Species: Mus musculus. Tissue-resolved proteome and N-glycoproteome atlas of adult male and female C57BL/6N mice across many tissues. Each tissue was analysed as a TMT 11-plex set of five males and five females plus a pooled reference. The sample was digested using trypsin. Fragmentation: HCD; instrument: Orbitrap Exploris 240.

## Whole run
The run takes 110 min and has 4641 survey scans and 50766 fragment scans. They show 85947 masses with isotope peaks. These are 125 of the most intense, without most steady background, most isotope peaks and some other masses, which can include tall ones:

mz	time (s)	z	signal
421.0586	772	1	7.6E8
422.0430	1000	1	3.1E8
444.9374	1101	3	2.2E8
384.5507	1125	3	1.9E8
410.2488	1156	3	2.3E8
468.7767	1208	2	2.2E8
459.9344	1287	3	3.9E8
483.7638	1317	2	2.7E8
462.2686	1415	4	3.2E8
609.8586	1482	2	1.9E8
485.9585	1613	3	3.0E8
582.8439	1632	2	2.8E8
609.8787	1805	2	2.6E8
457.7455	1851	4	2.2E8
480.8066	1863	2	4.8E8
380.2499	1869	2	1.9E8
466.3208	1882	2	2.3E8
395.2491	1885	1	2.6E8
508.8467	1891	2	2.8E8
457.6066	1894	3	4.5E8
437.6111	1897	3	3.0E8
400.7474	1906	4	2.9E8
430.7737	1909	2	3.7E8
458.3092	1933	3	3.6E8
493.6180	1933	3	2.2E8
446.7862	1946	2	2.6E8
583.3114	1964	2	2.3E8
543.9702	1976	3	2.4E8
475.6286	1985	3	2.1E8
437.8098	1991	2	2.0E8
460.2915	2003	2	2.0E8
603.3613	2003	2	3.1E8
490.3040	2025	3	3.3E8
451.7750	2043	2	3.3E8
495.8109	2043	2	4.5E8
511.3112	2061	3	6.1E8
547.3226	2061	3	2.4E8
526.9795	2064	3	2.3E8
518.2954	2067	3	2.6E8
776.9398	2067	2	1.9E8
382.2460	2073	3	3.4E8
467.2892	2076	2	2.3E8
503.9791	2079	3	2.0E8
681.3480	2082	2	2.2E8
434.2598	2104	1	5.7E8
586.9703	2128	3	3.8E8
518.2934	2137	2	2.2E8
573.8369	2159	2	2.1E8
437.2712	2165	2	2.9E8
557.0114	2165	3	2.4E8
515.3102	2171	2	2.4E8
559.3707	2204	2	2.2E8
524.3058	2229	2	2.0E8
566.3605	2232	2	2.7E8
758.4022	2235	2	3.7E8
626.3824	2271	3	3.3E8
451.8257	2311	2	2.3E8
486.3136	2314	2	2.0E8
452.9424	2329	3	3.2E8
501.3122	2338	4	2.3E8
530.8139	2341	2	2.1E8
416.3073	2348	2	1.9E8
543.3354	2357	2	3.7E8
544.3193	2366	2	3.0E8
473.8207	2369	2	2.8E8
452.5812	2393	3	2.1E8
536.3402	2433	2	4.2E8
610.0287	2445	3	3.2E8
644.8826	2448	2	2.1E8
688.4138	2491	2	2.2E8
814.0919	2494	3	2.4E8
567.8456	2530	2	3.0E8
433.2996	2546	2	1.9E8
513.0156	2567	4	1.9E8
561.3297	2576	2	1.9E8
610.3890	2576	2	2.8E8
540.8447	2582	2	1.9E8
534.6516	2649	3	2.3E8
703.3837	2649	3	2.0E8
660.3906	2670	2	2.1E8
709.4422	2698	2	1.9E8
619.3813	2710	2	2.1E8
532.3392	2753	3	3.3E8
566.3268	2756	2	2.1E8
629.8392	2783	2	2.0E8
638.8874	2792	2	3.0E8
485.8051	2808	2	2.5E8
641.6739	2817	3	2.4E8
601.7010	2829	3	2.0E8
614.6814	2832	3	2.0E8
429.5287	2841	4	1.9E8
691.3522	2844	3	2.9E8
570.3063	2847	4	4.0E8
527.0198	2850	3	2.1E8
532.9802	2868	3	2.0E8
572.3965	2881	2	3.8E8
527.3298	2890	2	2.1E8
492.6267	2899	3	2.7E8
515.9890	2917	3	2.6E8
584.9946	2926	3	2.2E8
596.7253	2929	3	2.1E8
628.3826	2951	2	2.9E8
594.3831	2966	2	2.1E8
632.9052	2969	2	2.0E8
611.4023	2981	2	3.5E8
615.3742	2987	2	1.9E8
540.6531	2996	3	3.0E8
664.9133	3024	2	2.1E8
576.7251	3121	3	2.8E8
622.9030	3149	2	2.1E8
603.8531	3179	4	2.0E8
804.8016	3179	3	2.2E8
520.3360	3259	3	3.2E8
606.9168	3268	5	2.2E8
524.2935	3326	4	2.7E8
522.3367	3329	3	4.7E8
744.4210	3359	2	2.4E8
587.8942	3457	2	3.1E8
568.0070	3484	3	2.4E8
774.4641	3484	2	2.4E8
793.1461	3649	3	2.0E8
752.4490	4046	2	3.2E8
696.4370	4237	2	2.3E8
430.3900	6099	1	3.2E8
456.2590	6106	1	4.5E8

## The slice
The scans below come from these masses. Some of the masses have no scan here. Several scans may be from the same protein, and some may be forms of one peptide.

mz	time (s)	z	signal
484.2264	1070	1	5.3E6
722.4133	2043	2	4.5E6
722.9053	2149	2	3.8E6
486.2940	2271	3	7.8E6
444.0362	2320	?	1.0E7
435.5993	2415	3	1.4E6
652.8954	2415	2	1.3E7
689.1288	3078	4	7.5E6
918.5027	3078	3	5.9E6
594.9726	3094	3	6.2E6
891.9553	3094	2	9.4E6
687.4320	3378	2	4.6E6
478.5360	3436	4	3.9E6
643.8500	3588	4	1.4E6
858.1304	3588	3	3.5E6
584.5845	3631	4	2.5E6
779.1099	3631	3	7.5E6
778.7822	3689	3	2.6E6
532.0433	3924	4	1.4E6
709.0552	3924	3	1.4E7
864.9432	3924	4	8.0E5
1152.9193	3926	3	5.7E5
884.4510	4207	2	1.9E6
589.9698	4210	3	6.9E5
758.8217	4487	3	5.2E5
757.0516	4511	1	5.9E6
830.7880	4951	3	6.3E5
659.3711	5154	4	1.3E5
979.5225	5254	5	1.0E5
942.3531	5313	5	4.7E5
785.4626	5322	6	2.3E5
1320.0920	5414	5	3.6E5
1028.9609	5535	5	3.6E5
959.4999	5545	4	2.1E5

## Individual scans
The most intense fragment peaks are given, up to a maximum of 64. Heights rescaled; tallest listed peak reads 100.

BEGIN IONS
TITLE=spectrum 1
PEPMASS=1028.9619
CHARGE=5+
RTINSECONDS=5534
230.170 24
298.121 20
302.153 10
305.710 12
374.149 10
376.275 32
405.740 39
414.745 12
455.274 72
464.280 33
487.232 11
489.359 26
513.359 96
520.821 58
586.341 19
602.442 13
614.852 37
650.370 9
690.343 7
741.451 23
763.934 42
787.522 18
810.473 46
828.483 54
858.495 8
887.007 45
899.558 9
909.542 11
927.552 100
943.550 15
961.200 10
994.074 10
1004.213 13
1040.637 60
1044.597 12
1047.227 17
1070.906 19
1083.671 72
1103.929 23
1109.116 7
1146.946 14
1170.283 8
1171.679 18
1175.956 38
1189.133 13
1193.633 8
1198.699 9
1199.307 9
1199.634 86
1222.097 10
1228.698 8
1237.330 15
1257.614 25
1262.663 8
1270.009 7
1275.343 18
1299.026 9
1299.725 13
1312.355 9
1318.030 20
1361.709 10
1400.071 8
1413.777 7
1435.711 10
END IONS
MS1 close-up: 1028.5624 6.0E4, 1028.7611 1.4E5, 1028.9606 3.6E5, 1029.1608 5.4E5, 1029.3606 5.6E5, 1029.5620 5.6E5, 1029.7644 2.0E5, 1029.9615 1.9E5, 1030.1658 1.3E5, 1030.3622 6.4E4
Likeliest peptide: [+229.1629]-LGIPMSVLM[+15.9949]GANIASEVAEEK[+229.1629]FC[+57.0215]ETTIGC[+57.0215]K[+229.1629]DPAQGQLLK[+229.1629] as its M+2 isotope 85% or [+229.1629]-LGIPMSVLM[+15.9949]GAN[+0.9840]IASEVAEEK[+229.1629]FC[+57.0215]ETTIGC[+57.0215]K[+229.1629]DPAQGQLLK[+229.1629] as its M+1 isotope 5%
Peak annotations (first sequence): y1 = 376.275, y2 = 489.359, y3 = 602.442, y5 = 787.522, y8 = 1083.671, y9 = 1198.699, y11(2+) = 858.495, y12(2+) = 887.007, y13(2+) = 943.550, y14(2+) = 994.074, y15(2+) = 1044.597, y16(2+) = 1109.116, y17(2+) = 1189.133, y18(2+) = 1262.663, y19(3+) = 961.200, y20(3+) = 1004.213, y21(3+) = 1047.227, y22(3+) = 1070.906, y23(3+) = 1103.929, y24(3+) = 1146.946, y25(3+) = 1175.956, y26(3+) = 1199.634, y27(3+) = 1237.330, y28(3+) = 1275.343, y29(3+) = 1299.026, y30(3+) = 1318.030, b3 = 513.359, b5 = 741.451, b6 = 828.483, b7 = 927.552, b8 = 1040.637, b6-H2O = 810.473, b7-H2O = 909.542, a7 = 899.558, GC[+57.0215]K[+229.1629]D internal = 690.343, tag ion = 230.170

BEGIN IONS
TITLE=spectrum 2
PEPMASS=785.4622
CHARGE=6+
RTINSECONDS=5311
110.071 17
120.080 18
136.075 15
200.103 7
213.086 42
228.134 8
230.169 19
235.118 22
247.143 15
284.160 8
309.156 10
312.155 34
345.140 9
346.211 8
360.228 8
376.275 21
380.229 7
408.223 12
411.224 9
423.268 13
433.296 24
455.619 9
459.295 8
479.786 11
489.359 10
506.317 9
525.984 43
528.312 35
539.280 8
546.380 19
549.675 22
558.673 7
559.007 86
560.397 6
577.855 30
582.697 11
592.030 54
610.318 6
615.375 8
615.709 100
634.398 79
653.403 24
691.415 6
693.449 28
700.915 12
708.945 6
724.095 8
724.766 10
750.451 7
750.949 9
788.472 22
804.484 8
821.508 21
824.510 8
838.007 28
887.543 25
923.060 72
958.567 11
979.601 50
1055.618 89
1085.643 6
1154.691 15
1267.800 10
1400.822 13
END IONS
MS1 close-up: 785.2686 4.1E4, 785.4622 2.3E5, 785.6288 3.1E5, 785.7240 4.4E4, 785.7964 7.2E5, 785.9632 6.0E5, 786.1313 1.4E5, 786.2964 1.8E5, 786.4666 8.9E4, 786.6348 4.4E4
Likeliest peptide: [+229.1629]-YLPGHK[+229.1629]LPPNVVAIPDVVQAATGADILVFVVPHQFIGK[+229.1629] 99%
Peak annotations: y1 = 376.275, y2 = 433.296, y3 = 546.380, y4 = 693.449, y5 = 821.508, y6 = 958.567, y6(2+) = 479.786, y7 = 1055.618, y7(2+) = 528.312, y10 = 1400.822, y10(2+) = 700.915, y11(2+) = 750.451, b2 = 506.317, b6(2+) = 577.855, b7 = 1267.800, b7(2+) = 634.398, b7(3+) = 423.268, b8(3+) = 455.619, b10(2+) = 788.472, b10(3+) = 525.984, b11(2+) = 838.007, b11(3+) = 559.007, b12(2+) = 887.543, b12(3+) = 592.030, b13(2+) = 923.060, b13(3+) = 615.709, b14(2+) = 979.601, b14(3+) = 653.403, b16(2+) = 1085.643, b16(3+) = 724.095, y5-NH3 = 804.484, QA internal = 200.103, PD internal = 213.086, VQ internal = 228.134, PH internal = 235.118, VF internal = 247.143, PPN internal = 309.156, PDV internal = 312.155, TGAD internal = 345.140, VFV internal = 346.211, LVF internal = 360.228, PPNV internal = 408.223, PDVV internal = 411.224, LVFV internal = 459.295, PDVVQ internal = 539.280, PDVVQA internal = 610.318, Imm-H = 110.071, Imm-F = 120.080, Imm-Y = 136.075, tag ion = 230.169, y11(2+)+i = 750.949

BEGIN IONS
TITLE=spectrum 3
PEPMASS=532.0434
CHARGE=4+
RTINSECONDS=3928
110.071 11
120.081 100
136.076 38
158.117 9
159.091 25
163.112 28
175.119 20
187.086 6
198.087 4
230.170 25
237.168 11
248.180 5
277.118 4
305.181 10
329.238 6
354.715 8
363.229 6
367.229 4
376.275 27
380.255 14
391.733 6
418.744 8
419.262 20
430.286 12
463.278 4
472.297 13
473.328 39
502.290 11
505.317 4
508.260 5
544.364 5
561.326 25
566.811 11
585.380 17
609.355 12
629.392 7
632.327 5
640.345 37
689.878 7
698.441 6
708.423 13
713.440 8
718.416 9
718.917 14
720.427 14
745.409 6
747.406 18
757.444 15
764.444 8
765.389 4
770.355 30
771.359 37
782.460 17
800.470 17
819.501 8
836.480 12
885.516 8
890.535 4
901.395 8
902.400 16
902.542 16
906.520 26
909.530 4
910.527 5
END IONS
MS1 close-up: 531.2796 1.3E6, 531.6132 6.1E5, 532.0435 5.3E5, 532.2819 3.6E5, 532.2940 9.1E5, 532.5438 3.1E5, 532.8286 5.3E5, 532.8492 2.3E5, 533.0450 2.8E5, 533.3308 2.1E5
Likeliest peptide: [+229.1629]-VTMWVFEEDIGGRK[+229.1629] 99%
Peak annotations: y1 = 376.275, y5(2+) = 380.255, y7(2+) = 502.290, y8(2+) = 566.811, y9(2+) = 640.345, y10(2+) = 689.878, b1 = 329.238, b2 = 430.286, b3 = 561.326, b4 = 747.406, y4-NH3 = 629.392, Imm-F = 120.081, Imm-W = 159.091, tag ion = 230.170

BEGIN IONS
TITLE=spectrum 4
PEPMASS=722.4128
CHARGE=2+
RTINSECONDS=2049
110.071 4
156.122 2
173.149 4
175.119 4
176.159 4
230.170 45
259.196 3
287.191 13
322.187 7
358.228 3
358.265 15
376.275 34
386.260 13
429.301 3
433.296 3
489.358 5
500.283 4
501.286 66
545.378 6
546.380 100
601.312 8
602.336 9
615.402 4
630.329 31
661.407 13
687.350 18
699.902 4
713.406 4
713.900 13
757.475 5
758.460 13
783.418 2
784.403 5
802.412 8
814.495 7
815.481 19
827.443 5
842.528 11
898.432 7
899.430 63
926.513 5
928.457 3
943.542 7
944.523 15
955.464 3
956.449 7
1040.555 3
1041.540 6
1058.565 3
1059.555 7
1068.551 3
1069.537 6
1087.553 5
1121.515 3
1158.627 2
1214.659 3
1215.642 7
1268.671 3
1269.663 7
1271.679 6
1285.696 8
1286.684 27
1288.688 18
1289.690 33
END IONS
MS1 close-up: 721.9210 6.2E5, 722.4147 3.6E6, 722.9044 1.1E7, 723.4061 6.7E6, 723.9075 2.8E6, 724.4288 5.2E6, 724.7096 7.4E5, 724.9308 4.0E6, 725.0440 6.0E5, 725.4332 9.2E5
Likeliest peptide: [+229.1629]-GVDEGPNGLK[+229.1629] 99%
Peak annotations: y1 = 376.275, y2 = 489.358, y3 = 546.380, y5 = 757.475, y6 = 814.495, y7 = 943.542, y8 = 1058.565, b1 = 287.191, b2 = 386.260, b3 = 501.286, b4 = 630.329, b5 = 687.350, b6 = 784.403, b8 = 955.464, b9 = 1068.551, y7-NH3 = 926.513, y8-H2O = 1040.555, y8-NH3 = 1041.540, a1 = 259.196, a2 = 358.265, a4 = 602.336, precursor-H2O(2+) = 713.406, precursor-NH3(2+) = 713.900, tag ion = 230.170

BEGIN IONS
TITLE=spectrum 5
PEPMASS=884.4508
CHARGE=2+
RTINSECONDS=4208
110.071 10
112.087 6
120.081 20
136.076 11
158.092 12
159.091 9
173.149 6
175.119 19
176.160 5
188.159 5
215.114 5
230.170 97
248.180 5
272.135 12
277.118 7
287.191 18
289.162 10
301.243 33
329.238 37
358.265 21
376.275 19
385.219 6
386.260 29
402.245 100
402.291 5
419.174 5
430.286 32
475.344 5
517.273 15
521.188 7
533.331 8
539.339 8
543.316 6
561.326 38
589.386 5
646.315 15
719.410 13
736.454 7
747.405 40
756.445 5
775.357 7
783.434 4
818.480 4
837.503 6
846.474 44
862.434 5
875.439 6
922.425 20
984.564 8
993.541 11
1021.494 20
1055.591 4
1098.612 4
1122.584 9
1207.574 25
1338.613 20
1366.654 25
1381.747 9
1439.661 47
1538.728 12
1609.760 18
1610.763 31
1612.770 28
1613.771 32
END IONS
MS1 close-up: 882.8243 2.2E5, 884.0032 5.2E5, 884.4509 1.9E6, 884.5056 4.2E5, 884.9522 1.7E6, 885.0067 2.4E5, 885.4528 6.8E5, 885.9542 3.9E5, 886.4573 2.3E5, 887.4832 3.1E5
Relative to scan 3, this peptide measures about 357.26 Da lighter. Shared peaks include scan 3's b1, b2, b3 and b4.
Likeliest peptide: [+229.1629]-VTMWVFEEDIGGR 99%
Peak annotations: y1 = 175.119, y3 = 289.162, y4 = 402.245, y5 = 517.273, y6 = 646.315, y7 = 775.357, y8 = 922.425, y9 = 1021.494, y10 = 1207.574, y11 = 1338.613, y12 = 1439.661, b1 = 329.238, b2 = 430.286, b3 = 561.326, b4 = 747.405, b5 = 846.474, b6 = 993.541, b7 = 1122.584, b9 = 1366.654, y1-NH3 = 158.092, y2-NH3 = 215.114, y3-NH3 = 272.135, y4-NH3 = 385.219, b3-H2O = 543.316, a1 = 301.243, a2 = 402.291, a3 = 533.331, a4 = 719.410, a5 = 818.480, precursor-H2O(2+) = 875.439, FE internal = 277.118, TMW internal = 419.174, FEED internal = 521.188, Imm-R-NH3 = 112.087, Imm-F = 120.081, Imm-W = 159.091, tag ion = 230.170

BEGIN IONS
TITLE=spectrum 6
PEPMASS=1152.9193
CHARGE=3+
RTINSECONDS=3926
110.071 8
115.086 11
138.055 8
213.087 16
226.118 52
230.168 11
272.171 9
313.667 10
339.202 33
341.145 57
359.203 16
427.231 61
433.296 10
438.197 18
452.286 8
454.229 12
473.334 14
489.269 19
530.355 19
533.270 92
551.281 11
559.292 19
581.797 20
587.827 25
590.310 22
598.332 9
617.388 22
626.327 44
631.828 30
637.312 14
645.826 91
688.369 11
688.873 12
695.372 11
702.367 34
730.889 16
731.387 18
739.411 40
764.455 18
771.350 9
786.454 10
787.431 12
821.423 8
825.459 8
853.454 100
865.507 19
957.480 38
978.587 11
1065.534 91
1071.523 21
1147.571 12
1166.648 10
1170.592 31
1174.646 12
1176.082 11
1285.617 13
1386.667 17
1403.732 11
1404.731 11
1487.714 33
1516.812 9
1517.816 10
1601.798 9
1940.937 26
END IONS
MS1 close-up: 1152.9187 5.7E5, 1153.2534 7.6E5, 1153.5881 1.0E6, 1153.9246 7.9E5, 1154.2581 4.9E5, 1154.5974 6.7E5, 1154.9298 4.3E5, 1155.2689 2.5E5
Likeliest peptide: [+229.1629]-MQHLNPDPQLIPDQITTDVNPEC[+57.0215]LVSPR 99%
Peak annotations: y2 = 272.171, y3 = 359.203, y6 = 731.387, y8 = 957.480, y9 = 1071.523, y10 = 1170.592, y11 = 1285.617, y12 = 1386.667, y13 = 1487.714, y17 = 1940.937, b2 = 489.269, b3 = 626.327, b3(2+) = 313.667, b4 = 739.411, b5 = 853.454, b5(2+) = 427.231, b7 = 1065.534, b7(2+) = 533.270, b8(2+) = 581.797, b9(2+) = 645.826, b10 = 1403.732, b10(2+) = 702.367, b11 = 1516.812, b9-NH3(2+) = 637.312, a3 = 598.332, a5 = 825.459, PD internal = 213.087, PQ internal = 226.118, PQL internal = 339.202, DPQ internal = 341.145, PDPQ internal = 438.197, PQLI internal = 452.286, DPQL internal = 454.229, PDPQL internal = 551.281, Imm-H = 110.071, tag ion = 230.168, b10+i = 1404.731, b11+i = 1517.816

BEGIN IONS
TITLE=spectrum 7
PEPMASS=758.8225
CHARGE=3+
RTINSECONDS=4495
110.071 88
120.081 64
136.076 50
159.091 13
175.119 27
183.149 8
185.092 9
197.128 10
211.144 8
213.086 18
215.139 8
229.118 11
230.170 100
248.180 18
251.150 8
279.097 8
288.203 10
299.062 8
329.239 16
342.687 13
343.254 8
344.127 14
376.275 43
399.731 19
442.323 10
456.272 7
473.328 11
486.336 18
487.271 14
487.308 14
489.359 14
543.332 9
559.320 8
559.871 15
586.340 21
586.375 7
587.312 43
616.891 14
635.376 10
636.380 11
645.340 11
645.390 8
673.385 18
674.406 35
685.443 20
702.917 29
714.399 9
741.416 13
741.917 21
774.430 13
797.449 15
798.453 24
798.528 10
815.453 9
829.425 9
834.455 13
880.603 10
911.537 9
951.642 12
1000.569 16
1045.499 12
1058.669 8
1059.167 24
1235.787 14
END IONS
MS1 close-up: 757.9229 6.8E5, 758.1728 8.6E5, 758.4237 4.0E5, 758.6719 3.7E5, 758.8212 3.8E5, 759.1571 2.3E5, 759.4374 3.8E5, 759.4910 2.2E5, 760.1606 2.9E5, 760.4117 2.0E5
Likeliest peptide: [+229.1629]-VISGVLQLGNIAFK[+229.1629]K[+229.1629] 99%
Peak annotations: y1 = 376.275, y3 = 880.603, y4 = 951.642, y7 = 1235.787, b1 = 329.239, b2 = 442.323, b4 = 586.375, b5 = 685.443, b6 = 798.528, Imm-F = 120.081, tag ion = 230.170
Looks chimeric with: [+229.1629]-ADAVQDSEMVELVELEIR/3 at m/z 759.06, with y1 = 175.119, y2 = 288.203, b3 = 487.271, b4 = 586.340, b5 = 714.399, b6 = 829.425, y8 = 1000.569, b8 = 1045.499

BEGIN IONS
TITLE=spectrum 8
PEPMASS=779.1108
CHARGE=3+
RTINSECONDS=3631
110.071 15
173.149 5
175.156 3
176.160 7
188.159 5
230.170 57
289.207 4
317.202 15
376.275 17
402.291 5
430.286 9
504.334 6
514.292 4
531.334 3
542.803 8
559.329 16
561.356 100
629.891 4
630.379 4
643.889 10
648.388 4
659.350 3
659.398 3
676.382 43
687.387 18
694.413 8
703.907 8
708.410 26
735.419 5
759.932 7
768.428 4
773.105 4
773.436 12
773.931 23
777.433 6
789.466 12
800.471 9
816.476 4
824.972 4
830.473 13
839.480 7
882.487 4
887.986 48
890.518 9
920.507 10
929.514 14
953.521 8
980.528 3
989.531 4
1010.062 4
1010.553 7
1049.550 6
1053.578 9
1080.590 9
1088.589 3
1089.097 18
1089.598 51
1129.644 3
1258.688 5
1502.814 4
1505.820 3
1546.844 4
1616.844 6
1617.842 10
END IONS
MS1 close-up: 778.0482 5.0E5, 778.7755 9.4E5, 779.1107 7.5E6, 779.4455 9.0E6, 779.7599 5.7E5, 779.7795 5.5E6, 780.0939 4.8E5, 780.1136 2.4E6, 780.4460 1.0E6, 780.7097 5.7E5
Likeliest peptide: [+229.1629]-SIEQLEK[+229.1629]EMLN[+0.9840]GQK[+229.1629] 99%
Peak annotations: y1 = 376.275, y2 = 504.334, y3 = 561.356, y4 = 676.382, y5 = 789.466, y6 = 920.507, y7 = 1049.550, y8(2+) = 703.907, y9(2+) = 768.428, y10(2+) = 824.972, y12(2+) = 953.521, y13(2+) = 1010.062, b1 = 317.202, b2 = 430.286, b3 = 559.329, b4 = 687.387, b5 = 800.471, b6 = 929.514, b7(2+) = 643.889, b8(2+) = 708.410, b9 = 1546.844, b9(2+) = 773.931, b10(2+) = 830.473, b11(2+) = 887.986, b13(2+) = 980.528, y4-NH3 = 659.350, a1 = 289.207, a2 = 402.291, a3 = 531.334, precursor-H2O(3+) = 773.105, precursor-NH3(3+) = 773.436, tag ion = 230.170

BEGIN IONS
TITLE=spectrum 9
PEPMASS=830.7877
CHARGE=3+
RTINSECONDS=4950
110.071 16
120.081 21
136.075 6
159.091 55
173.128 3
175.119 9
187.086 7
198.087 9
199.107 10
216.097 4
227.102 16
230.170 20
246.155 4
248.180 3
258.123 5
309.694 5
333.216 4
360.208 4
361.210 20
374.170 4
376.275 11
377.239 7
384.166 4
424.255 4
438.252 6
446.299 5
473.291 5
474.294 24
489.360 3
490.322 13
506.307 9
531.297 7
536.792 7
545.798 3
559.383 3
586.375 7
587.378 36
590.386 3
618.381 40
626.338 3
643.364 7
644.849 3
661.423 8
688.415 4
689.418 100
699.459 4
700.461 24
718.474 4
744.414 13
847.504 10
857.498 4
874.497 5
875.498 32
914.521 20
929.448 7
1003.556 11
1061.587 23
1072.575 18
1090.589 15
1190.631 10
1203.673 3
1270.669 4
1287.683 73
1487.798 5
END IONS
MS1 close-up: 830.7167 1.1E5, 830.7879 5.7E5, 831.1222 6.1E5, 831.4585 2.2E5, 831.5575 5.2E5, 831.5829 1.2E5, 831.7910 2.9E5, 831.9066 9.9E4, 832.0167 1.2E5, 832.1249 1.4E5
Likeliest peptide: [+229.1629]-FIQAWQSLPEFGITHFIAR 99%
Peak annotations: y1 = 175.119, y2 = 246.155, y4 = 506.307, y5 = 643.364, y6 = 744.414, y7 = 857.498, y8 = 914.521, y9 = 1061.587, y9(2+) = 531.297, y10 = 1190.631, y11 = 1287.683, y13 = 1487.798, b1 = 377.239, b2 = 490.322, b3 = 618.381, b4 = 689.418, b5 = 875.498, b6 = 1003.556, b7 = 1090.589, b8 = 1203.673, y5-NH3 = 626.338, b7-H2O = 1072.575, a3 = 590.386, a4 = 661.423, a5 = 847.504, QS-H2O internal = 198.087, PE-CO internal = 199.107, QS internal = 216.097, PE internal = 227.102, AW internal = 258.123, PEF internal = 374.170, Imm-H = 110.071, Imm-F = 120.081, Imm-W = 159.091, tag ion = 230.170

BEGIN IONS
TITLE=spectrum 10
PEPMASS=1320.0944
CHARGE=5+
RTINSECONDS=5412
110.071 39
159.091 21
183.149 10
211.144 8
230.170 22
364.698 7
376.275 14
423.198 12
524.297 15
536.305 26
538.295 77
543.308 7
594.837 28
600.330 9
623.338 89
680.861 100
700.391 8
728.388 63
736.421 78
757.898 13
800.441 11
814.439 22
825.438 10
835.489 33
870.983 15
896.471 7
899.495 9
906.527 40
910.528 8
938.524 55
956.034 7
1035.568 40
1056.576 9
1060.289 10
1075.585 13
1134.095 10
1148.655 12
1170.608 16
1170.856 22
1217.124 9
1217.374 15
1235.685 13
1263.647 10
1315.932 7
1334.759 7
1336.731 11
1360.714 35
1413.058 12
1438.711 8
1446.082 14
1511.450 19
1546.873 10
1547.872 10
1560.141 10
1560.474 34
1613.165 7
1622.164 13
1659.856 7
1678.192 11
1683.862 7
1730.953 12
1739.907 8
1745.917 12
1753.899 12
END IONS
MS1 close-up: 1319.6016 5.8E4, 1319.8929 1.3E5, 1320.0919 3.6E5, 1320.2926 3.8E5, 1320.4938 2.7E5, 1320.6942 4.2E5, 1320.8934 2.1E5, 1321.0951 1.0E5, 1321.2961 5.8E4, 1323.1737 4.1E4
Likeliest peptide: no confident match

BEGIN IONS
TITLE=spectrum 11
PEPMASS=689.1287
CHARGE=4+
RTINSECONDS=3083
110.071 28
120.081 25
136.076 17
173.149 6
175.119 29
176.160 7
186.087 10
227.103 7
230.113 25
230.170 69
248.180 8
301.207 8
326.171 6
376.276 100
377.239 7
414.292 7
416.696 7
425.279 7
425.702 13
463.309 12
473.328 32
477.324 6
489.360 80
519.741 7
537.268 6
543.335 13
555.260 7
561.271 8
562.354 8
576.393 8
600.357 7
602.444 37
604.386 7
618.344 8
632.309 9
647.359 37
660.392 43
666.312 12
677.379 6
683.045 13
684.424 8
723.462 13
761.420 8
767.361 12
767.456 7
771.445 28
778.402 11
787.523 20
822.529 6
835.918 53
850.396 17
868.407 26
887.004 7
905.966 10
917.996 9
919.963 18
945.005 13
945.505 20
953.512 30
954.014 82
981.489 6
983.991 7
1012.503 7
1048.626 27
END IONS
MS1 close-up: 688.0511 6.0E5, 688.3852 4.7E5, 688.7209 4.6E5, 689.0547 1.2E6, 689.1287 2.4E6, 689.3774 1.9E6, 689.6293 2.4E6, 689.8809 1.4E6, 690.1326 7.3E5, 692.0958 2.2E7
Likeliest peptide: [+229.1629]-FC[+57.0215]ETTIGC[+57.0215]K[+229.1629]DPAQGQLLK[+229.1629] 99%
Peak annotations: y1 = 376.276, y2 = 489.360, y3 = 602.444, y5 = 787.523, y12(2+) = 887.004, b1 = 377.239, b2 = 537.268, b3 = 666.312, b4 = 767.361, b5 = 868.407, b6 = 981.489, b9(2+) = 778.402, b10(2+) = 835.918, b12(2+) = 919.963, b13(2+) = 983.991, b14(2+) = 1012.503, b5-H2O = 850.396, Imm-F = 120.081, tag ion = 230.170

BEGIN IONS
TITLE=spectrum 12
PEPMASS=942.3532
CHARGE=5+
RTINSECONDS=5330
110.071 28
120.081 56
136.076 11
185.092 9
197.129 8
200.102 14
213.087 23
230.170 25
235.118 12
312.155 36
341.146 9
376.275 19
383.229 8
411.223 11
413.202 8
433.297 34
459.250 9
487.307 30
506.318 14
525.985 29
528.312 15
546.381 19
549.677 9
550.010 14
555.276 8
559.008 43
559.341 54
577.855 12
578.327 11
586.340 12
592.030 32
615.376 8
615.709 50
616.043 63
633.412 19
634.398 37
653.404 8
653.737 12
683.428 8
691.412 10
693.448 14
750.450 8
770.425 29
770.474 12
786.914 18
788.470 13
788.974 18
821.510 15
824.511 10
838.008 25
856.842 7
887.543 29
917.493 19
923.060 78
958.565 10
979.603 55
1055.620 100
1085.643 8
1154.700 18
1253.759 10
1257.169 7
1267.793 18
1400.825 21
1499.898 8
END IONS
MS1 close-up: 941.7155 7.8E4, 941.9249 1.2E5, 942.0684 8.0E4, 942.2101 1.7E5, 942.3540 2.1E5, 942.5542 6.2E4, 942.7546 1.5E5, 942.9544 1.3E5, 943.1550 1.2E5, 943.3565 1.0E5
The same neutral mass as scan 2, in a different charge state and at about the same time. The peaks in common include that scan's y3, y4, y5, y6, y7, y7(2+), y10 and y11(2+).
Likeliest peptide: [+229.1629]-YLPGHK[+229.1629]LPPNVVAIPDVVQAATGADILVFVVPHQFIGK[+229.1629] 99%
Peak annotations: y1 = 376.275, y2 = 433.297, y3 = 546.381, y4 = 693.448, y5 = 821.510, y6 = 958.565, y7 = 1055.620, y7(2+) = 528.312, y9 = 1253.759, y10 = 1400.825, y11 = 1499.898, y11(2+) = 750.450, b2 = 506.318, b6 = 1154.700, b6(2+) = 577.855, b7 = 1267.793, b7(2+) = 634.398, b10(2+) = 788.470, b10(3+) = 525.985, b11(2+) = 838.008, b11(3+) = 559.008, b12(2+) = 887.543, b12(3+) = 592.030, b13(2+) = 923.060, b13(3+) = 615.709, b14(2+) = 979.603, b14(3+) = 653.404, b16(2+) = 1085.643, PD-CO internal = 185.092, VP internal = 197.129, QA internal = 200.102, PD internal = 213.087, PH internal = 235.118, PDV internal = 312.155, PDVV internal = 411.223, PPNVVA internal = 578.327, Imm-H = 110.071, Imm-F = 120.081, Imm-Y = 136.076, tag ion = 230.170, b11(3+)+i = 559.341, b13(3+)+i = 616.043, b14(3+)+i = 653.737, b10(2+)+i = 788.974

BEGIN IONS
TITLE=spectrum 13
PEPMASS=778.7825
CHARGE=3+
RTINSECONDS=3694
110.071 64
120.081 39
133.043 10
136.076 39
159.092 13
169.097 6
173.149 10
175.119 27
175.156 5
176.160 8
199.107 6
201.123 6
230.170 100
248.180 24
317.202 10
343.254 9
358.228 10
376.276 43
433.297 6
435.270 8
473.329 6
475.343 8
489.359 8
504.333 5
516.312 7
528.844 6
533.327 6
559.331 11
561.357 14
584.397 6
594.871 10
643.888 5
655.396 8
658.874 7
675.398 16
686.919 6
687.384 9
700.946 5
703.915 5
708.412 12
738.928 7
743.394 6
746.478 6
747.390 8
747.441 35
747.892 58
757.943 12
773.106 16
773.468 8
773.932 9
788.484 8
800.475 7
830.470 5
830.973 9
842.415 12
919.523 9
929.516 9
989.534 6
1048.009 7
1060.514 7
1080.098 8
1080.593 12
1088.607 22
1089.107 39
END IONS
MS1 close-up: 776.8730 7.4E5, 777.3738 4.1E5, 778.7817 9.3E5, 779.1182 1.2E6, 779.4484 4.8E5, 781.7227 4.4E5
Compared with scan 8, this peptide measures about 0.98 Da lighter. The peaks in common include scan 8's b6, b7(2+), b8(2+), b9(2+), b10(2+), y1, y2 and y3. Shifted by that mass: scan 8's y4 to 675.398, y5 to 788.484, y6 to 919.523.
Likeliest peptide: [+229.1629]-SIEQLEK[+229.1629]EMLNGQK[+229.1629] 99%
Peak annotations: y1 = 376.276, y2 = 504.333, y3 = 561.357, y4 = 675.398, y5 = 788.484, y6 = 919.523, b1 = 317.202, b3 = 559.331, b4 = 687.384, b5 = 800.475, b6 = 929.516, b7(2+) = 643.888, b8(2+) = 708.412, b9(2+) = 773.932, b10(2+) = 830.470, precursor-NH3(3+) = 773.106, EK[+229.1629]EM internal = 747.390, tag ion = 230.170, b10(2+)+i = 830.973

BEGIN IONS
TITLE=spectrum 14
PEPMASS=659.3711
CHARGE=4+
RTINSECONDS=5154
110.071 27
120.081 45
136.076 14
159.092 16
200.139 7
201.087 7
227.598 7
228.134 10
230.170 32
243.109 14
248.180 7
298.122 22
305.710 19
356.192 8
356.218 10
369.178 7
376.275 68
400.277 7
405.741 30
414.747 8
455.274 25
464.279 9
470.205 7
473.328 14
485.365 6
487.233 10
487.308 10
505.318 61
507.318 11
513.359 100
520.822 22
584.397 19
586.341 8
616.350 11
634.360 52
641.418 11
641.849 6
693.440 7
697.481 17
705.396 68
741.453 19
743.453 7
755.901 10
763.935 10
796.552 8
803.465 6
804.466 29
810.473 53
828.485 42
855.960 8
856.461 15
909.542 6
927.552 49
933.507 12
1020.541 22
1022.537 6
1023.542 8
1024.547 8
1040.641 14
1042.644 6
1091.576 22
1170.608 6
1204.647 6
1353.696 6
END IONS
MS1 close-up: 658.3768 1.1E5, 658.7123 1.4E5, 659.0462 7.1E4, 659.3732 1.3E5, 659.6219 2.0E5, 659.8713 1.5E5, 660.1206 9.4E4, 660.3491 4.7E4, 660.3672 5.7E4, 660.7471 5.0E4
Likeliest peptide: [+229.1629]-LGIPMSVLM[+15.9949]GANIASEVAEEK[+229.1629] as its M+1 isotope 85% or other 15%
Peak annotations: y1 = 376.275, y2 = 505.318, y3 = 634.360, y4 = 705.396, y5 = 804.466, y6 = 933.507, y7 = 1020.541, y8 = 1091.576, b2 = 400.277, b3 = 513.359, b5 = 741.453, b6 = 828.485, b7 = 927.552, b8 = 1040.641, y2-H2O = 487.308, y3-H2O = 616.350, b6-H2O = 810.473, b7-H2O = 909.542, a3 = 485.365, NI-CO internal = 200.139, AE internal = 201.087, NI internal = 228.134, GAN internal = 243.109, GANI internal = 356.192, tag ion = 230.170

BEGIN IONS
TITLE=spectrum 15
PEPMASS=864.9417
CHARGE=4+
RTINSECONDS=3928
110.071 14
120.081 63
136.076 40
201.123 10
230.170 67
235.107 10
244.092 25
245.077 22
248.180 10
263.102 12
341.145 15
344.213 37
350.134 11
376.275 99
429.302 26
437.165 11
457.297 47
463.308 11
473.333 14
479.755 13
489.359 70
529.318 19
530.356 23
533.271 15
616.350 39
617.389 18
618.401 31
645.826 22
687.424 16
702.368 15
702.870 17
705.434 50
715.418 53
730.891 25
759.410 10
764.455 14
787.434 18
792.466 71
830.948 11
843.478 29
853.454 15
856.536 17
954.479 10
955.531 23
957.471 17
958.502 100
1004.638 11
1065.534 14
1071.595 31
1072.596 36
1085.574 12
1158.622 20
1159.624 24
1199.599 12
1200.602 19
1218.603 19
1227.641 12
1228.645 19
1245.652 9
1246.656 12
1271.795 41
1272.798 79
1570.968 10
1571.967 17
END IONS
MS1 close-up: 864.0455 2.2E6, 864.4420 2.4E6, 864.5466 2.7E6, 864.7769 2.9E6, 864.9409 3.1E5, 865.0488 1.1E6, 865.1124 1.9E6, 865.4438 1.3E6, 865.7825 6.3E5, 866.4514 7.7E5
The same neutral mass as scan 6, in a different charge state and at about the same time. Recurring here: that scan's b5, b7, b7(2+), b9(2+) and b10(2+).
Likeliest peptide: [+229.1629]-MQHLNPDPQLIPDQITTDVNPEC[+57.0215]LVSPR 60% or other 40%
Peak annotations: b5 = 853.454, b7 = 1065.534, b7(2+) = 533.271, b9(2+) = 645.826, b10(2+) = 702.368, Imm-H = 110.071, tag ion = 230.170, b10(2+)+i = 702.870
Looks chimeric with: [+229.1629]-LGESVQDLSSFDEYSSELK[+229.1629]/3 at m/z 864.44, with y1 = 376.275, y2 = 489.359, b3 = 529.318, b4 = 616.350, y3 = 618.401, y4 = 705.434, b5 = 715.418, y5 = 792.466, b6 = 843.478, y6 = 955.531, b7 = 958.502, b9 = 1158.622, y8 = 1199.599, b10 = 1245.652

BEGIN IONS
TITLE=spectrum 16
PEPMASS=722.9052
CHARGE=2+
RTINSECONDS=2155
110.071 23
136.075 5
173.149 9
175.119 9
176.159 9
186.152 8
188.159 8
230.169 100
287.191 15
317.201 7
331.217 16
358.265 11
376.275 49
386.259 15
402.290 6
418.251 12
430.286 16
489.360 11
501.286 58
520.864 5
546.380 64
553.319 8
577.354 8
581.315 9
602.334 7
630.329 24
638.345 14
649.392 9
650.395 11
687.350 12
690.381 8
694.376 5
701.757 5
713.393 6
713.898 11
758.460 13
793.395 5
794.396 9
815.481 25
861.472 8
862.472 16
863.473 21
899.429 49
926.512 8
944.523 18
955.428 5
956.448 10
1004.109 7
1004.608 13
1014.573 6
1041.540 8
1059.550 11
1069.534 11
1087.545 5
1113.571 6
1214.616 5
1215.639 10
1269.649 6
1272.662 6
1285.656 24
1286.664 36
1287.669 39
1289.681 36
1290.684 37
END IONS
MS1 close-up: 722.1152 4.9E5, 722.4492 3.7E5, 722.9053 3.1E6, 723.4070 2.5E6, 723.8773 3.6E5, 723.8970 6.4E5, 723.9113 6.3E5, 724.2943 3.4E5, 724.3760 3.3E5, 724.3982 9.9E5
Relative to scan 4, the neutral mass is about 0.98 Da heavier. The peaks in common include scan 4's b1, b2, b3, b4, b5, y1, y2 and y3. Moved by the same mass: scan 4's b8 to 956.448, b9 to 1069.534, y5 to 758.460, y6 to 815.481, y7 to 944.523.
Likeliest peptide: [+229.1629]-GVDEGPN[+0.9840]GLK[+229.1629] 99%
Peak annotations: y1 = 376.275, y2 = 489.360, y3 = 546.380, y5 = 758.460, y6 = 815.481, y7 = 944.523, y8 = 1059.550, b1 = 287.191, b2 = 386.259, b3 = 501.286, b4 = 630.329, b5 = 687.350, b7 = 899.429, b8 = 956.448, b9 = 1069.534, y7-H2O = 926.512, y8-H2O = 1041.540, a2 = 358.265, a4 = 602.334, precursor-H2O(2+) = 713.898, tag ion = 230.169

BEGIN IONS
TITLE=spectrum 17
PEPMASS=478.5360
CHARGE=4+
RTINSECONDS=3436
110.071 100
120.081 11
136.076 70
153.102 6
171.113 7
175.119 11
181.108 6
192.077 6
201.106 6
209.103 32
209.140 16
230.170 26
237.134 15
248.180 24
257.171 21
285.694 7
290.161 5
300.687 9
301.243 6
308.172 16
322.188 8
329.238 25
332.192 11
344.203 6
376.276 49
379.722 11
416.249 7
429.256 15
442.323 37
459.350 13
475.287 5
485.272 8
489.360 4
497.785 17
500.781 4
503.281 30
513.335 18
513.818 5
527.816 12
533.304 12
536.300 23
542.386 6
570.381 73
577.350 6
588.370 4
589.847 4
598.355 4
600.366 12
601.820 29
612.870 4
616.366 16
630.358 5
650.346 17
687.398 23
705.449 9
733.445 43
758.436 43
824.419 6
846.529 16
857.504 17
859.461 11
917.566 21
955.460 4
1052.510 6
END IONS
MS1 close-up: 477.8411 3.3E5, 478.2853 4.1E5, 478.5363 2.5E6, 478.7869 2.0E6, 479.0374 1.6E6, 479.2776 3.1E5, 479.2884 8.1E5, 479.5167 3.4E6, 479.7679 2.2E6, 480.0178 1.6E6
Likeliest peptide: [+229.1629]-VIQYLAHVASSHK[+229.1629] 99%
Peak annotations: y1 = 376.276, y2 = 513.335, y2(2+) = 257.171, y3 = 600.366, y3(2+) = 300.687, y4 = 687.398, y4(2+) = 344.203, y5 = 758.436, y5(2+) = 379.722, y6 = 857.504, y6(2+) = 429.256, y7(2+) = 497.785, y7(3+) = 332.192, y8(2+) = 533.304, y9(2+) = 589.847, b1 = 329.238, b2 = 442.323, b3 = 570.381, b4 = 733.445, b5 = 846.529, b6 = 917.566, b7(2+) = 527.816, b8(2+) = 577.350, b9(2+) = 612.870, a1 = 301.243, a3 = 542.386, a4 = 705.449, VA internal = 171.113, AH-CO internal = 181.108, AH internal = 209.103, HV-CO internal = 209.140, HV internal = 237.134, AHV internal = 308.172, LAH internal = 322.188, Imm-H = 110.071, Imm-Y = 136.076, tag ion = 230.170

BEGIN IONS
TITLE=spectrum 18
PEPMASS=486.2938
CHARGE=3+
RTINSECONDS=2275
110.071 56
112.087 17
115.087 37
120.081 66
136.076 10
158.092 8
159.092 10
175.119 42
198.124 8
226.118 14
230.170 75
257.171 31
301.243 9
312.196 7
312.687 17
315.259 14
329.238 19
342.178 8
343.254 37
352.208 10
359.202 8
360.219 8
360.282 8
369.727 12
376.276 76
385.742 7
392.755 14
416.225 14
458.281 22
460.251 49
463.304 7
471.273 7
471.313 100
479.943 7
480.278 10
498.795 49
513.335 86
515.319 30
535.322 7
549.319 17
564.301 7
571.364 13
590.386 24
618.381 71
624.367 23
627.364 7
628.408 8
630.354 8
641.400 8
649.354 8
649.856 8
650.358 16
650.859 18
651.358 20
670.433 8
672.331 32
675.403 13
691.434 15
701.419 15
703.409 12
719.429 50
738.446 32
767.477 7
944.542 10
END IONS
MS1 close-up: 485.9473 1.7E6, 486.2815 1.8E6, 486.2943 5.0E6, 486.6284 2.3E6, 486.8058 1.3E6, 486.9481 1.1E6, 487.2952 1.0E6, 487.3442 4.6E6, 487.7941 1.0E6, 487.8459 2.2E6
Likeliest peptide: [+229.1629]-LQFTPQHK[+229.1629] 99%
Peak annotations: y1 = 376.276, y2 = 513.335, y2(2+) = 257.171, y4 = 738.446, y4(2+) = 369.727, b1 = 343.254, b2 = 471.313, b3 = 618.381, b4 = 719.429, b6 = 944.542, y3-NH3 = 624.367, y3-NH3(2+) = 312.687, b4-H2O = 701.419, a1 = 315.259, a3 = 590.386, a4 = 691.434, PQ-CO internal = 198.124, PQ internal = 226.118, Imm-H = 110.071, Imm-F = 120.081, tag ion = 230.170

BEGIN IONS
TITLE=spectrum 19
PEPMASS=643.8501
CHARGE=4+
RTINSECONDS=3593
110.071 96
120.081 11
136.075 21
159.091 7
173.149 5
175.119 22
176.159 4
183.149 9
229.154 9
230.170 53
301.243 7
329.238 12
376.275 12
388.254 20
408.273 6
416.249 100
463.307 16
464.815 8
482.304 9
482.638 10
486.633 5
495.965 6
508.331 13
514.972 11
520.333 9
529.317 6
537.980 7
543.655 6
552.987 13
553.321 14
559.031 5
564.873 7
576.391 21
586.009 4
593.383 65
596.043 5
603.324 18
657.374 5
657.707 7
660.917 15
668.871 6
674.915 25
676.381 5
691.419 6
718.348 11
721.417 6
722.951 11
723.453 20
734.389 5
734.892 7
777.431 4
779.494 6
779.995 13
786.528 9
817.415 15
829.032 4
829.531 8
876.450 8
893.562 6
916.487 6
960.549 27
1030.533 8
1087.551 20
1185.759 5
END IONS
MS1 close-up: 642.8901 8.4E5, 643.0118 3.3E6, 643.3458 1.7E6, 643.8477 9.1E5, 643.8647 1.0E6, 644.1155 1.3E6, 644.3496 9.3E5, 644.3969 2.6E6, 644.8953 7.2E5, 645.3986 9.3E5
Likeliest peptide: [+229.1629]-VAEFTTNLMEEEEK[+229.1629]SK[+229.1629] 90%
Peak annotations: y1 = 376.275, y2 = 463.307, y7(2+) = 668.871, y8(2+) = 734.389, b1 = 329.238, b3 = 529.317, b4 = 676.381, b5 = 777.431, a1 = 301.243, Imm-F = 120.081, tag ion = 230.170, y8(2+)+i = 734.892

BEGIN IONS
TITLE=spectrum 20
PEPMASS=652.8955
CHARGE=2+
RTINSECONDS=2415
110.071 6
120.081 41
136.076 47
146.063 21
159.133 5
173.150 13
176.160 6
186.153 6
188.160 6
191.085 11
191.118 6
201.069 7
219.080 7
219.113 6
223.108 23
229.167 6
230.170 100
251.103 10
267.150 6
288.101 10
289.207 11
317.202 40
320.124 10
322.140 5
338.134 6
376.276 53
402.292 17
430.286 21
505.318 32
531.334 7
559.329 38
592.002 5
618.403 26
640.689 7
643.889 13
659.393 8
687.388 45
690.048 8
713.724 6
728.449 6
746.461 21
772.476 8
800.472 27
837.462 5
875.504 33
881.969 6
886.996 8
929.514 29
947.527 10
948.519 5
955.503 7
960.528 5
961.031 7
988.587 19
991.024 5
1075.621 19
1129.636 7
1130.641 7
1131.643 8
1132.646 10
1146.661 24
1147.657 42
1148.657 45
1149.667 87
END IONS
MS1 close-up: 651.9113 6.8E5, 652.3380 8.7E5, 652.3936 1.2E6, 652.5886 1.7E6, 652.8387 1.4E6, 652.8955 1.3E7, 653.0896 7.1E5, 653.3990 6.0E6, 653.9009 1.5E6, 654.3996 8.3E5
Against scan 13, the neutral mass is about 1029.55 Da lighter. Shared peaks include that scan's b1, b3, b4, b5, b6 and y1.
Likeliest peptide: [+229.1629]-SIEQLEK[+229.1629] 99%
Peak annotations: y1 = 376.276, y2 = 505.318, y3 = 618.403, y4 = 746.461, y5 = 875.504, y6 = 988.587, b1 = 317.202, b2 = 430.286, b3 = 559.329, b4 = 687.388, b5 = 800.472, b6 = 929.514, y4-H2O = 728.449, a1 = 289.207, a2 = 402.292, a3 = 531.334, a4 = 659.393, a5 = 772.476, precursor-H2O(2+) = 643.889, tag ion = 230.170

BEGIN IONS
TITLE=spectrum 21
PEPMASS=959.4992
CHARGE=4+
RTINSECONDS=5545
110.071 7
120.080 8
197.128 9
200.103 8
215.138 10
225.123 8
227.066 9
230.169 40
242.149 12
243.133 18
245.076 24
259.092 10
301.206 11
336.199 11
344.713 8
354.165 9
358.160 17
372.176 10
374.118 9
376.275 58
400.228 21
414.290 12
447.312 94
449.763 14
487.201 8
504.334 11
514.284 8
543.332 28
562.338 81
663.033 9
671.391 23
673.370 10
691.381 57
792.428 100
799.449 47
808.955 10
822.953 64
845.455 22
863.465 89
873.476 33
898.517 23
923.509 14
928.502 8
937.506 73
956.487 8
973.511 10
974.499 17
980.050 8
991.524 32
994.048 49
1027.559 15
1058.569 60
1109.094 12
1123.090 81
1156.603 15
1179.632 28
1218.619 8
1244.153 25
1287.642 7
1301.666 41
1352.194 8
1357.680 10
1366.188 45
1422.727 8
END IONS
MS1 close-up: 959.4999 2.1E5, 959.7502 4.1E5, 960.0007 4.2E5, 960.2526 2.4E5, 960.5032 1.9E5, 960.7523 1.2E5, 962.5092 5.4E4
Likeliest peptide: [+229.1629]-ALEQQVEEMK[+229.1629]TQLEELEDELQATEDAK[+229.1629] 99%
Peak annotations: y1 = 376.275, y2 = 447.312, y3 = 562.338, y4 = 691.381, y5 = 792.428, y6 = 863.465, y7 = 991.524, b1 = 301.206, b2 = 414.290, b3 = 543.332, b4 = 671.391, b5 = 799.449, b6 = 898.517, b7 = 1027.559, b8 = 1156.603, b9 = 1287.642, b10(2+) = 822.953, b11(2+) = 873.476, b12(2+) = 937.506, b13(2+) = 994.048, b14(2+) = 1058.569, b15(2+) = 1123.090, b16(2+) = 1179.632, b17(2+) = 1244.153, b18(2+) = 1301.666, b19(2+) = 1366.188, b20(2+) = 1422.727, y4-H2O = 673.370, y6-H2O = 845.455, y7-H2O = 973.511, y7-NH3 = 974.499, b12-H2O(2+) = 928.502, b19-NH3(2+) = 1357.680, QA internal = 200.103, LE-CO internal = 215.138, LE-H2O internal = 225.123, ED-H2O internal = 227.066, QL internal = 242.149, LE internal = 243.133, ED internal = 245.076, EE internal = 259.092, LEE-H2O internal = 354.165, VEE internal = 358.160, LEE internal = 372.176, EDE internal = 374.118, ELED internal = 487.201, tag ion = 230.169

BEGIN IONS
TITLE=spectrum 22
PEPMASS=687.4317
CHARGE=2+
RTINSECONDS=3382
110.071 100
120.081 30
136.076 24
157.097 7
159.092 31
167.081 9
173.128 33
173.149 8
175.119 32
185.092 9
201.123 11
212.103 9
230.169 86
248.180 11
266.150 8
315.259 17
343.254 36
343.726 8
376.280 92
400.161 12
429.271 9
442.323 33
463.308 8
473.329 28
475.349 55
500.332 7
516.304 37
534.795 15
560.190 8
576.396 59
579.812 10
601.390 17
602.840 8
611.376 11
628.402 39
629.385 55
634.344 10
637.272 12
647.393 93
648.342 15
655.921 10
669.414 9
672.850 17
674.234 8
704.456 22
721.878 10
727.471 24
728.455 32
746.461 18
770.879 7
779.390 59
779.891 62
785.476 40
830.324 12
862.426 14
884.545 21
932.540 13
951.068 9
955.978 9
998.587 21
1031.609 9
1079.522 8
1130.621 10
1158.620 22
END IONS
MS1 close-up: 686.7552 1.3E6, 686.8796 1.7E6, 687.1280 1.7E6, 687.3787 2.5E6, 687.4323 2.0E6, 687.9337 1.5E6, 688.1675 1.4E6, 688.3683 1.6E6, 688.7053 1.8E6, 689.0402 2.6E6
Likeliest peptide: [+229.1629]-LVWVPSSK[+229.1629] 99%
Peak annotations: y1 = 376.280, y2 = 463.308, y4 = 647.393, y5 = 746.461, y6 = 932.540, y7 = 1031.609, y7(2+) = 516.304, b1 = 343.254, b2 = 442.323, b3 = 628.402, b4 = 727.471, b7 = 998.587, y4-H2O = 629.385, y5-H2O = 728.455, a1 = 315.259, Imm-W = 159.092, tag ion = 230.169

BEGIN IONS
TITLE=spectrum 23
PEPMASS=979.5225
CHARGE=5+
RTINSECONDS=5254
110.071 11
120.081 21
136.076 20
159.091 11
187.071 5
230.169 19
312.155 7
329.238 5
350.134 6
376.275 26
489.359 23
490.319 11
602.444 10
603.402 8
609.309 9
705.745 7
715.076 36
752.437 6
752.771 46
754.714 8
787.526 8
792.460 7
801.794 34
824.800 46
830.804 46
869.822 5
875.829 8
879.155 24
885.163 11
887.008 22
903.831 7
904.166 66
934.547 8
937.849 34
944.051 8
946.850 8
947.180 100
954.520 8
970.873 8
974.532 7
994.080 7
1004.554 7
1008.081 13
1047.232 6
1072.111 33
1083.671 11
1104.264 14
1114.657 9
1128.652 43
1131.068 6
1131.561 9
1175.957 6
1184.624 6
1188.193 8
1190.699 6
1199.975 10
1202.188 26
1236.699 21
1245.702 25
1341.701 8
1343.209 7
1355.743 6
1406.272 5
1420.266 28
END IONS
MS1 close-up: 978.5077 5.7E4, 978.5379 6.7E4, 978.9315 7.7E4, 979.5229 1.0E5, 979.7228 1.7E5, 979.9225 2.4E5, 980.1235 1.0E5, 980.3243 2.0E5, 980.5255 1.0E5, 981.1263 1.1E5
Relative to scan 11, the neutral mass is about 2140.09 Da heavier. Shared peaks include that scan's y1, y2, y3, y5 and y12(2+).
Likeliest peptide: LGIPMSVLMGANIASEVAEEK[+229.1629]FC[+57.0215]ETTIGC[+57.0215]K[+229.1629]DPAQGQLLK[+229.1629] 90%
Peak annotations: y1 = 376.275, y2 = 489.359, y3 = 602.444, y5 = 787.526, y8 = 1083.671, y12(2+) = 887.008, y14(2+) = 994.080, y21(3+) = 1047.232, y25(3+) = 1175.957, b12 = 1184.624, y13-H2O(2+) = 934.547, Imm-F = 120.081, tag ion = 230.169

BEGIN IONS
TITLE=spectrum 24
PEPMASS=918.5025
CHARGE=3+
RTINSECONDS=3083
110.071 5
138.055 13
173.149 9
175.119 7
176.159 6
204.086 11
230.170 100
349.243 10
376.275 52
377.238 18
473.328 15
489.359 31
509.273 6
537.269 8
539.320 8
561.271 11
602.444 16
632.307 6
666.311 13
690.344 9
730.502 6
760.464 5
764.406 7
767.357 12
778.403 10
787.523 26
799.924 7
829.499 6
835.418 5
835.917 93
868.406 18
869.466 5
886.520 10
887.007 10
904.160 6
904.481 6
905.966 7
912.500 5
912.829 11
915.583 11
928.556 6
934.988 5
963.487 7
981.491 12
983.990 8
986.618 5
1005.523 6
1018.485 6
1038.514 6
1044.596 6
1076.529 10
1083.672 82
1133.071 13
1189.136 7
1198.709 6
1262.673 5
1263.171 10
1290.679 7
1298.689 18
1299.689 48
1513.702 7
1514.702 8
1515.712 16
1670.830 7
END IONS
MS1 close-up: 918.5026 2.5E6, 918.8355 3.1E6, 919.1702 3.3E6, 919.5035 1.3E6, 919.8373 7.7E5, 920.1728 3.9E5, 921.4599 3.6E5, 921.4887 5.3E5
The same neutral mass as scan 11, in a different charge state and at about the same time. The peaks in common include scan 11's b9(2+), b10(2+), b13(2+), y1, y2, y3, y5 and y12(2+).
Likeliest peptide: [+229.1629]-FC[+57.0215]ETTIGC[+57.0215]K[+229.1629]DPAQGQLLK[+229.1629] 99%
Peak annotations: y1 = 376.275, y2 = 489.359, y3 = 602.444, y4 = 730.502, y5 = 787.523, y6 = 915.583, y7 = 986.618, y8 = 1083.672, y9 = 1198.709, y12(2+) = 887.007, y15(2+) = 1044.596, y17(2+) = 1189.136, b1 = 377.238, b2 = 537.269, b3 = 666.311, b4 = 767.357, b5 = 868.406, b6 = 981.491, b7 = 1038.514, b9(2+) = 778.403, b10 = 1670.830, b10(2+) = 835.917, b13(2+) = 983.990, b15(2+) = 1076.529, b16(2+) = 1133.071, b6-H2O = 963.487, a1 = 349.243, a2 = 509.273, precursor-H2O(3+) = 912.500, precursor-NH3(3+) = 912.829, GC[+57.0215]K[+229.1629]D internal = 690.344, tag ion = 230.170

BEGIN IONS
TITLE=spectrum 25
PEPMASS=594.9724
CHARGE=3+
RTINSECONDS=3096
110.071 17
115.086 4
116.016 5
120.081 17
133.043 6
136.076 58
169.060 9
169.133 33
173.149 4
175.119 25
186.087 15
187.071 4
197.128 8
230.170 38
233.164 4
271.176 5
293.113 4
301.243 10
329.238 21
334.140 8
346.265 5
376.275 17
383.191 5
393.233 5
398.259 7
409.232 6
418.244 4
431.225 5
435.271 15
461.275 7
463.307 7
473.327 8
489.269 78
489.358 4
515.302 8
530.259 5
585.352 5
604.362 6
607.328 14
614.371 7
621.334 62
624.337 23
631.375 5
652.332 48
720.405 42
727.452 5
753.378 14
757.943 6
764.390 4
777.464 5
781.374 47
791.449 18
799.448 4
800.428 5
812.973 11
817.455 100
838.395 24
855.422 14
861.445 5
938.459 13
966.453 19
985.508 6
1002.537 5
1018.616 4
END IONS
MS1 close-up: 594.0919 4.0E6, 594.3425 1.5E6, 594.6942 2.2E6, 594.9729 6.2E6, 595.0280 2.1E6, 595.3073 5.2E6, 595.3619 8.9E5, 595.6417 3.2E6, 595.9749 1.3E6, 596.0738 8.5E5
Likeliest peptide: [+229.1629]-VC[+57.0215]YEGQPVGEFIR 99%
Peak annotations: y1 = 175.119, y3 = 435.271, y5 = 621.334, y6 = 720.405, y7 = 817.455, y7(2+) = 409.232, y9 = 1002.537, b1 = 329.238, b2 = 489.269, b3 = 652.332, b4 = 781.374, b5 = 838.395, b6 = 966.453, y2-NH3 = 271.176, y3-NH3 = 418.244, y7-H2O = 799.448, y7-NH3 = 800.428, y9-NH3 = 985.508, a1 = 301.243, a2 = 461.275, a3 = 624.337, a4 = 753.378, a6 = 938.459, EG-H2O internal = 169.060, PV-CO internal = 169.133, GQ internal = 186.087, EG internal = 187.071, PV internal = 197.128, YE internal = 293.113, GEF internal = 334.140, PVGE internal = 383.191, PVGEF internal = 530.259, Imm-F = 120.081, Imm-C(cam) = 133.043, Imm-Y = 136.076, tag ion = 230.170

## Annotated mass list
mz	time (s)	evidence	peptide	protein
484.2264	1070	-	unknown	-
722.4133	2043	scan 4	[+229.1629]-GVDEGPNGLK[+229.1629]	Gpd1
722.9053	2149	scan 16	[+229.1629]-GVDEGPN[+0.9840]GLK[+229.1629]	Gpd1
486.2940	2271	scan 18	[+229.1629]-LQFTPQHK[+229.1629]	Fermt2
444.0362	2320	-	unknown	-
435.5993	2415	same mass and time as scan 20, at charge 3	[+229.1629]-SIEQLEK[+229.1629]	Gpd1
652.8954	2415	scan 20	[+229.1629]-SIEQLEK[+229.1629]	Gpd1
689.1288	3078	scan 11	[+229.1629]-FC[+57.0215]ETTIGC[+57.0215]K[+229.1629]DPAQGQLLK[+229.1629]	Gpd1
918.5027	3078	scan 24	[+229.1629]-FC[+57.0215]ETTIGC[+57.0215]K[+229.1629]DPAQGQLLK[+229.1629]	Gpd1
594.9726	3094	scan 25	[+229.1629]-VC[+57.0215]YEGQPVGEFIR	Gpd1
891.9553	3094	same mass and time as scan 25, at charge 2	[+229.1629]-VC[+57.0215]YEGQPVGEFIR	Gpd1
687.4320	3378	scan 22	[+229.1629]-LVWVPSSK[+229.1629]	Myh9
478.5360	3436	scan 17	[+229.1629]-VIQYLAHVASSHK[+229.1629]	Myh9 (or a close relative)
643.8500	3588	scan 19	[+229.1629]-VAEFTTNLMEEEEK[+229.1629]SK[+229.1629]	Myh9
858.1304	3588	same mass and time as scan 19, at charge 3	[+229.1629]-VAEFTTNLMEEEEK[+229.1629]SK[+229.1629]	Myh9
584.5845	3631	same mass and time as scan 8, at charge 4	[+229.1629]-SIEQLEK[+229.1629]EMLN[+0.9840]GQK[+229.1629]	Gpd1
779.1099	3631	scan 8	[+229.1629]-SIEQLEK[+229.1629]EMLN[+0.9840]GQK[+229.1629]	Gpd1
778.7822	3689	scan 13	[+229.1629]-SIEQLEK[+229.1629]EMLNGQK[+229.1629]	Gpd1
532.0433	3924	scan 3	[+229.1629]-VTMWVFEEDIGGRK[+229.1629]	Gpd1
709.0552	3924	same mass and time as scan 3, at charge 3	[+229.1629]-VTMWVFEEDIGGRK[+229.1629]	Gpd1
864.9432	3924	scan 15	[+229.1629]-MQHLNPDPQLIPDQITTDVNPEC[+57.0215]LVSPR (uncertain)	Fermt2, if the peptide is right
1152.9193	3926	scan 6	[+229.1629]-MQHLNPDPQLIPDQITTDVNPEC[+57.0215]LVSPR	Fermt2
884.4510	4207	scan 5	[+229.1629]-VTMWVFEEDIGGR	Gpd1
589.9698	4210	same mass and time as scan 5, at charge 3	[+229.1629]-VTMWVFEEDIGGR	Gpd1
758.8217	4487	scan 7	[+229.1629]-VISGVLQLGNIAFK[+229.1629]K[+229.1629]	Myh9
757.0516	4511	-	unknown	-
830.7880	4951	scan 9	[+229.1629]-FIQAWQSLPEFGITHFIAR	Fermt2
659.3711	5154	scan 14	[+229.1629]-LGIPMSVLM[+15.9949]GANIASEVAEEK[+229.1629] as its M+1 isotope	Gpd1
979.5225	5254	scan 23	LGIPMSVLMGANIASEVAEEK[+229.1629]FC[+57.0215]ETTIGC[+57.0215]K[+229.1629]DPAQGQLLK[+229.1629]	Gpd1
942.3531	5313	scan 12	[+229.1629]-YLPGHK[+229.1629]LPPNVVAIPDVVQAATGADILVFVVPHQFIGK[+229.1629]	Gpd1
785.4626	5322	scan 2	[+229.1629]-YLPGHK[+229.1629]LPPNVVAIPDVVQAATGADILVFVVPHQFIGK[+229.1629]	Gpd1
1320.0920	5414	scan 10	unknown	-
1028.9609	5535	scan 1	[+229.1629]-LGIPMSVLM[+15.9949]GANIASEVAEEK[+229.1629]FC[+57.0215]ETTIGC[+57.0215]K[+229.1629]DPAQGQLLK[+229.1629] as its M+2 isotope	Gpd1
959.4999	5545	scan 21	[+229.1629]-ALEQQVEEMK[+229.1629]TQLEELEDELQATEDAK[+229.1629]	Myh9

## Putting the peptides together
- Scans 1, 2, 3, 4, 5, 8, 11, 12, 13, 14, 16, 20, 23, 24 and 25: 10 peptides of Glycerol-3-phosphate dehydrogenase [NAD(+)], cytoplasmic (Gpd1, P13707). These scans cover residues 36-49, 63-100, 121-130, 140-178, 283-296 and 328-340 of its 349 residues.
- Scans 6, 9 and 18: 3 peptides of Fermitin family homolog 2 (Fermt2, Q8CIB5). These scans cover residues 90-97, 498-525 and 558-576 of its 680 residues. Scan 15 may belong here too.
- Scans 7, 17, 19, 21 and 22: 5 peptides of Myosin-9 (Myh9, Q8VDD5). These scans cover residues 31-38, 187-199, 342-356, 1001-1016 and 1529-1555 of its 1960 residues. 1 of the peptides could also come from a close relative.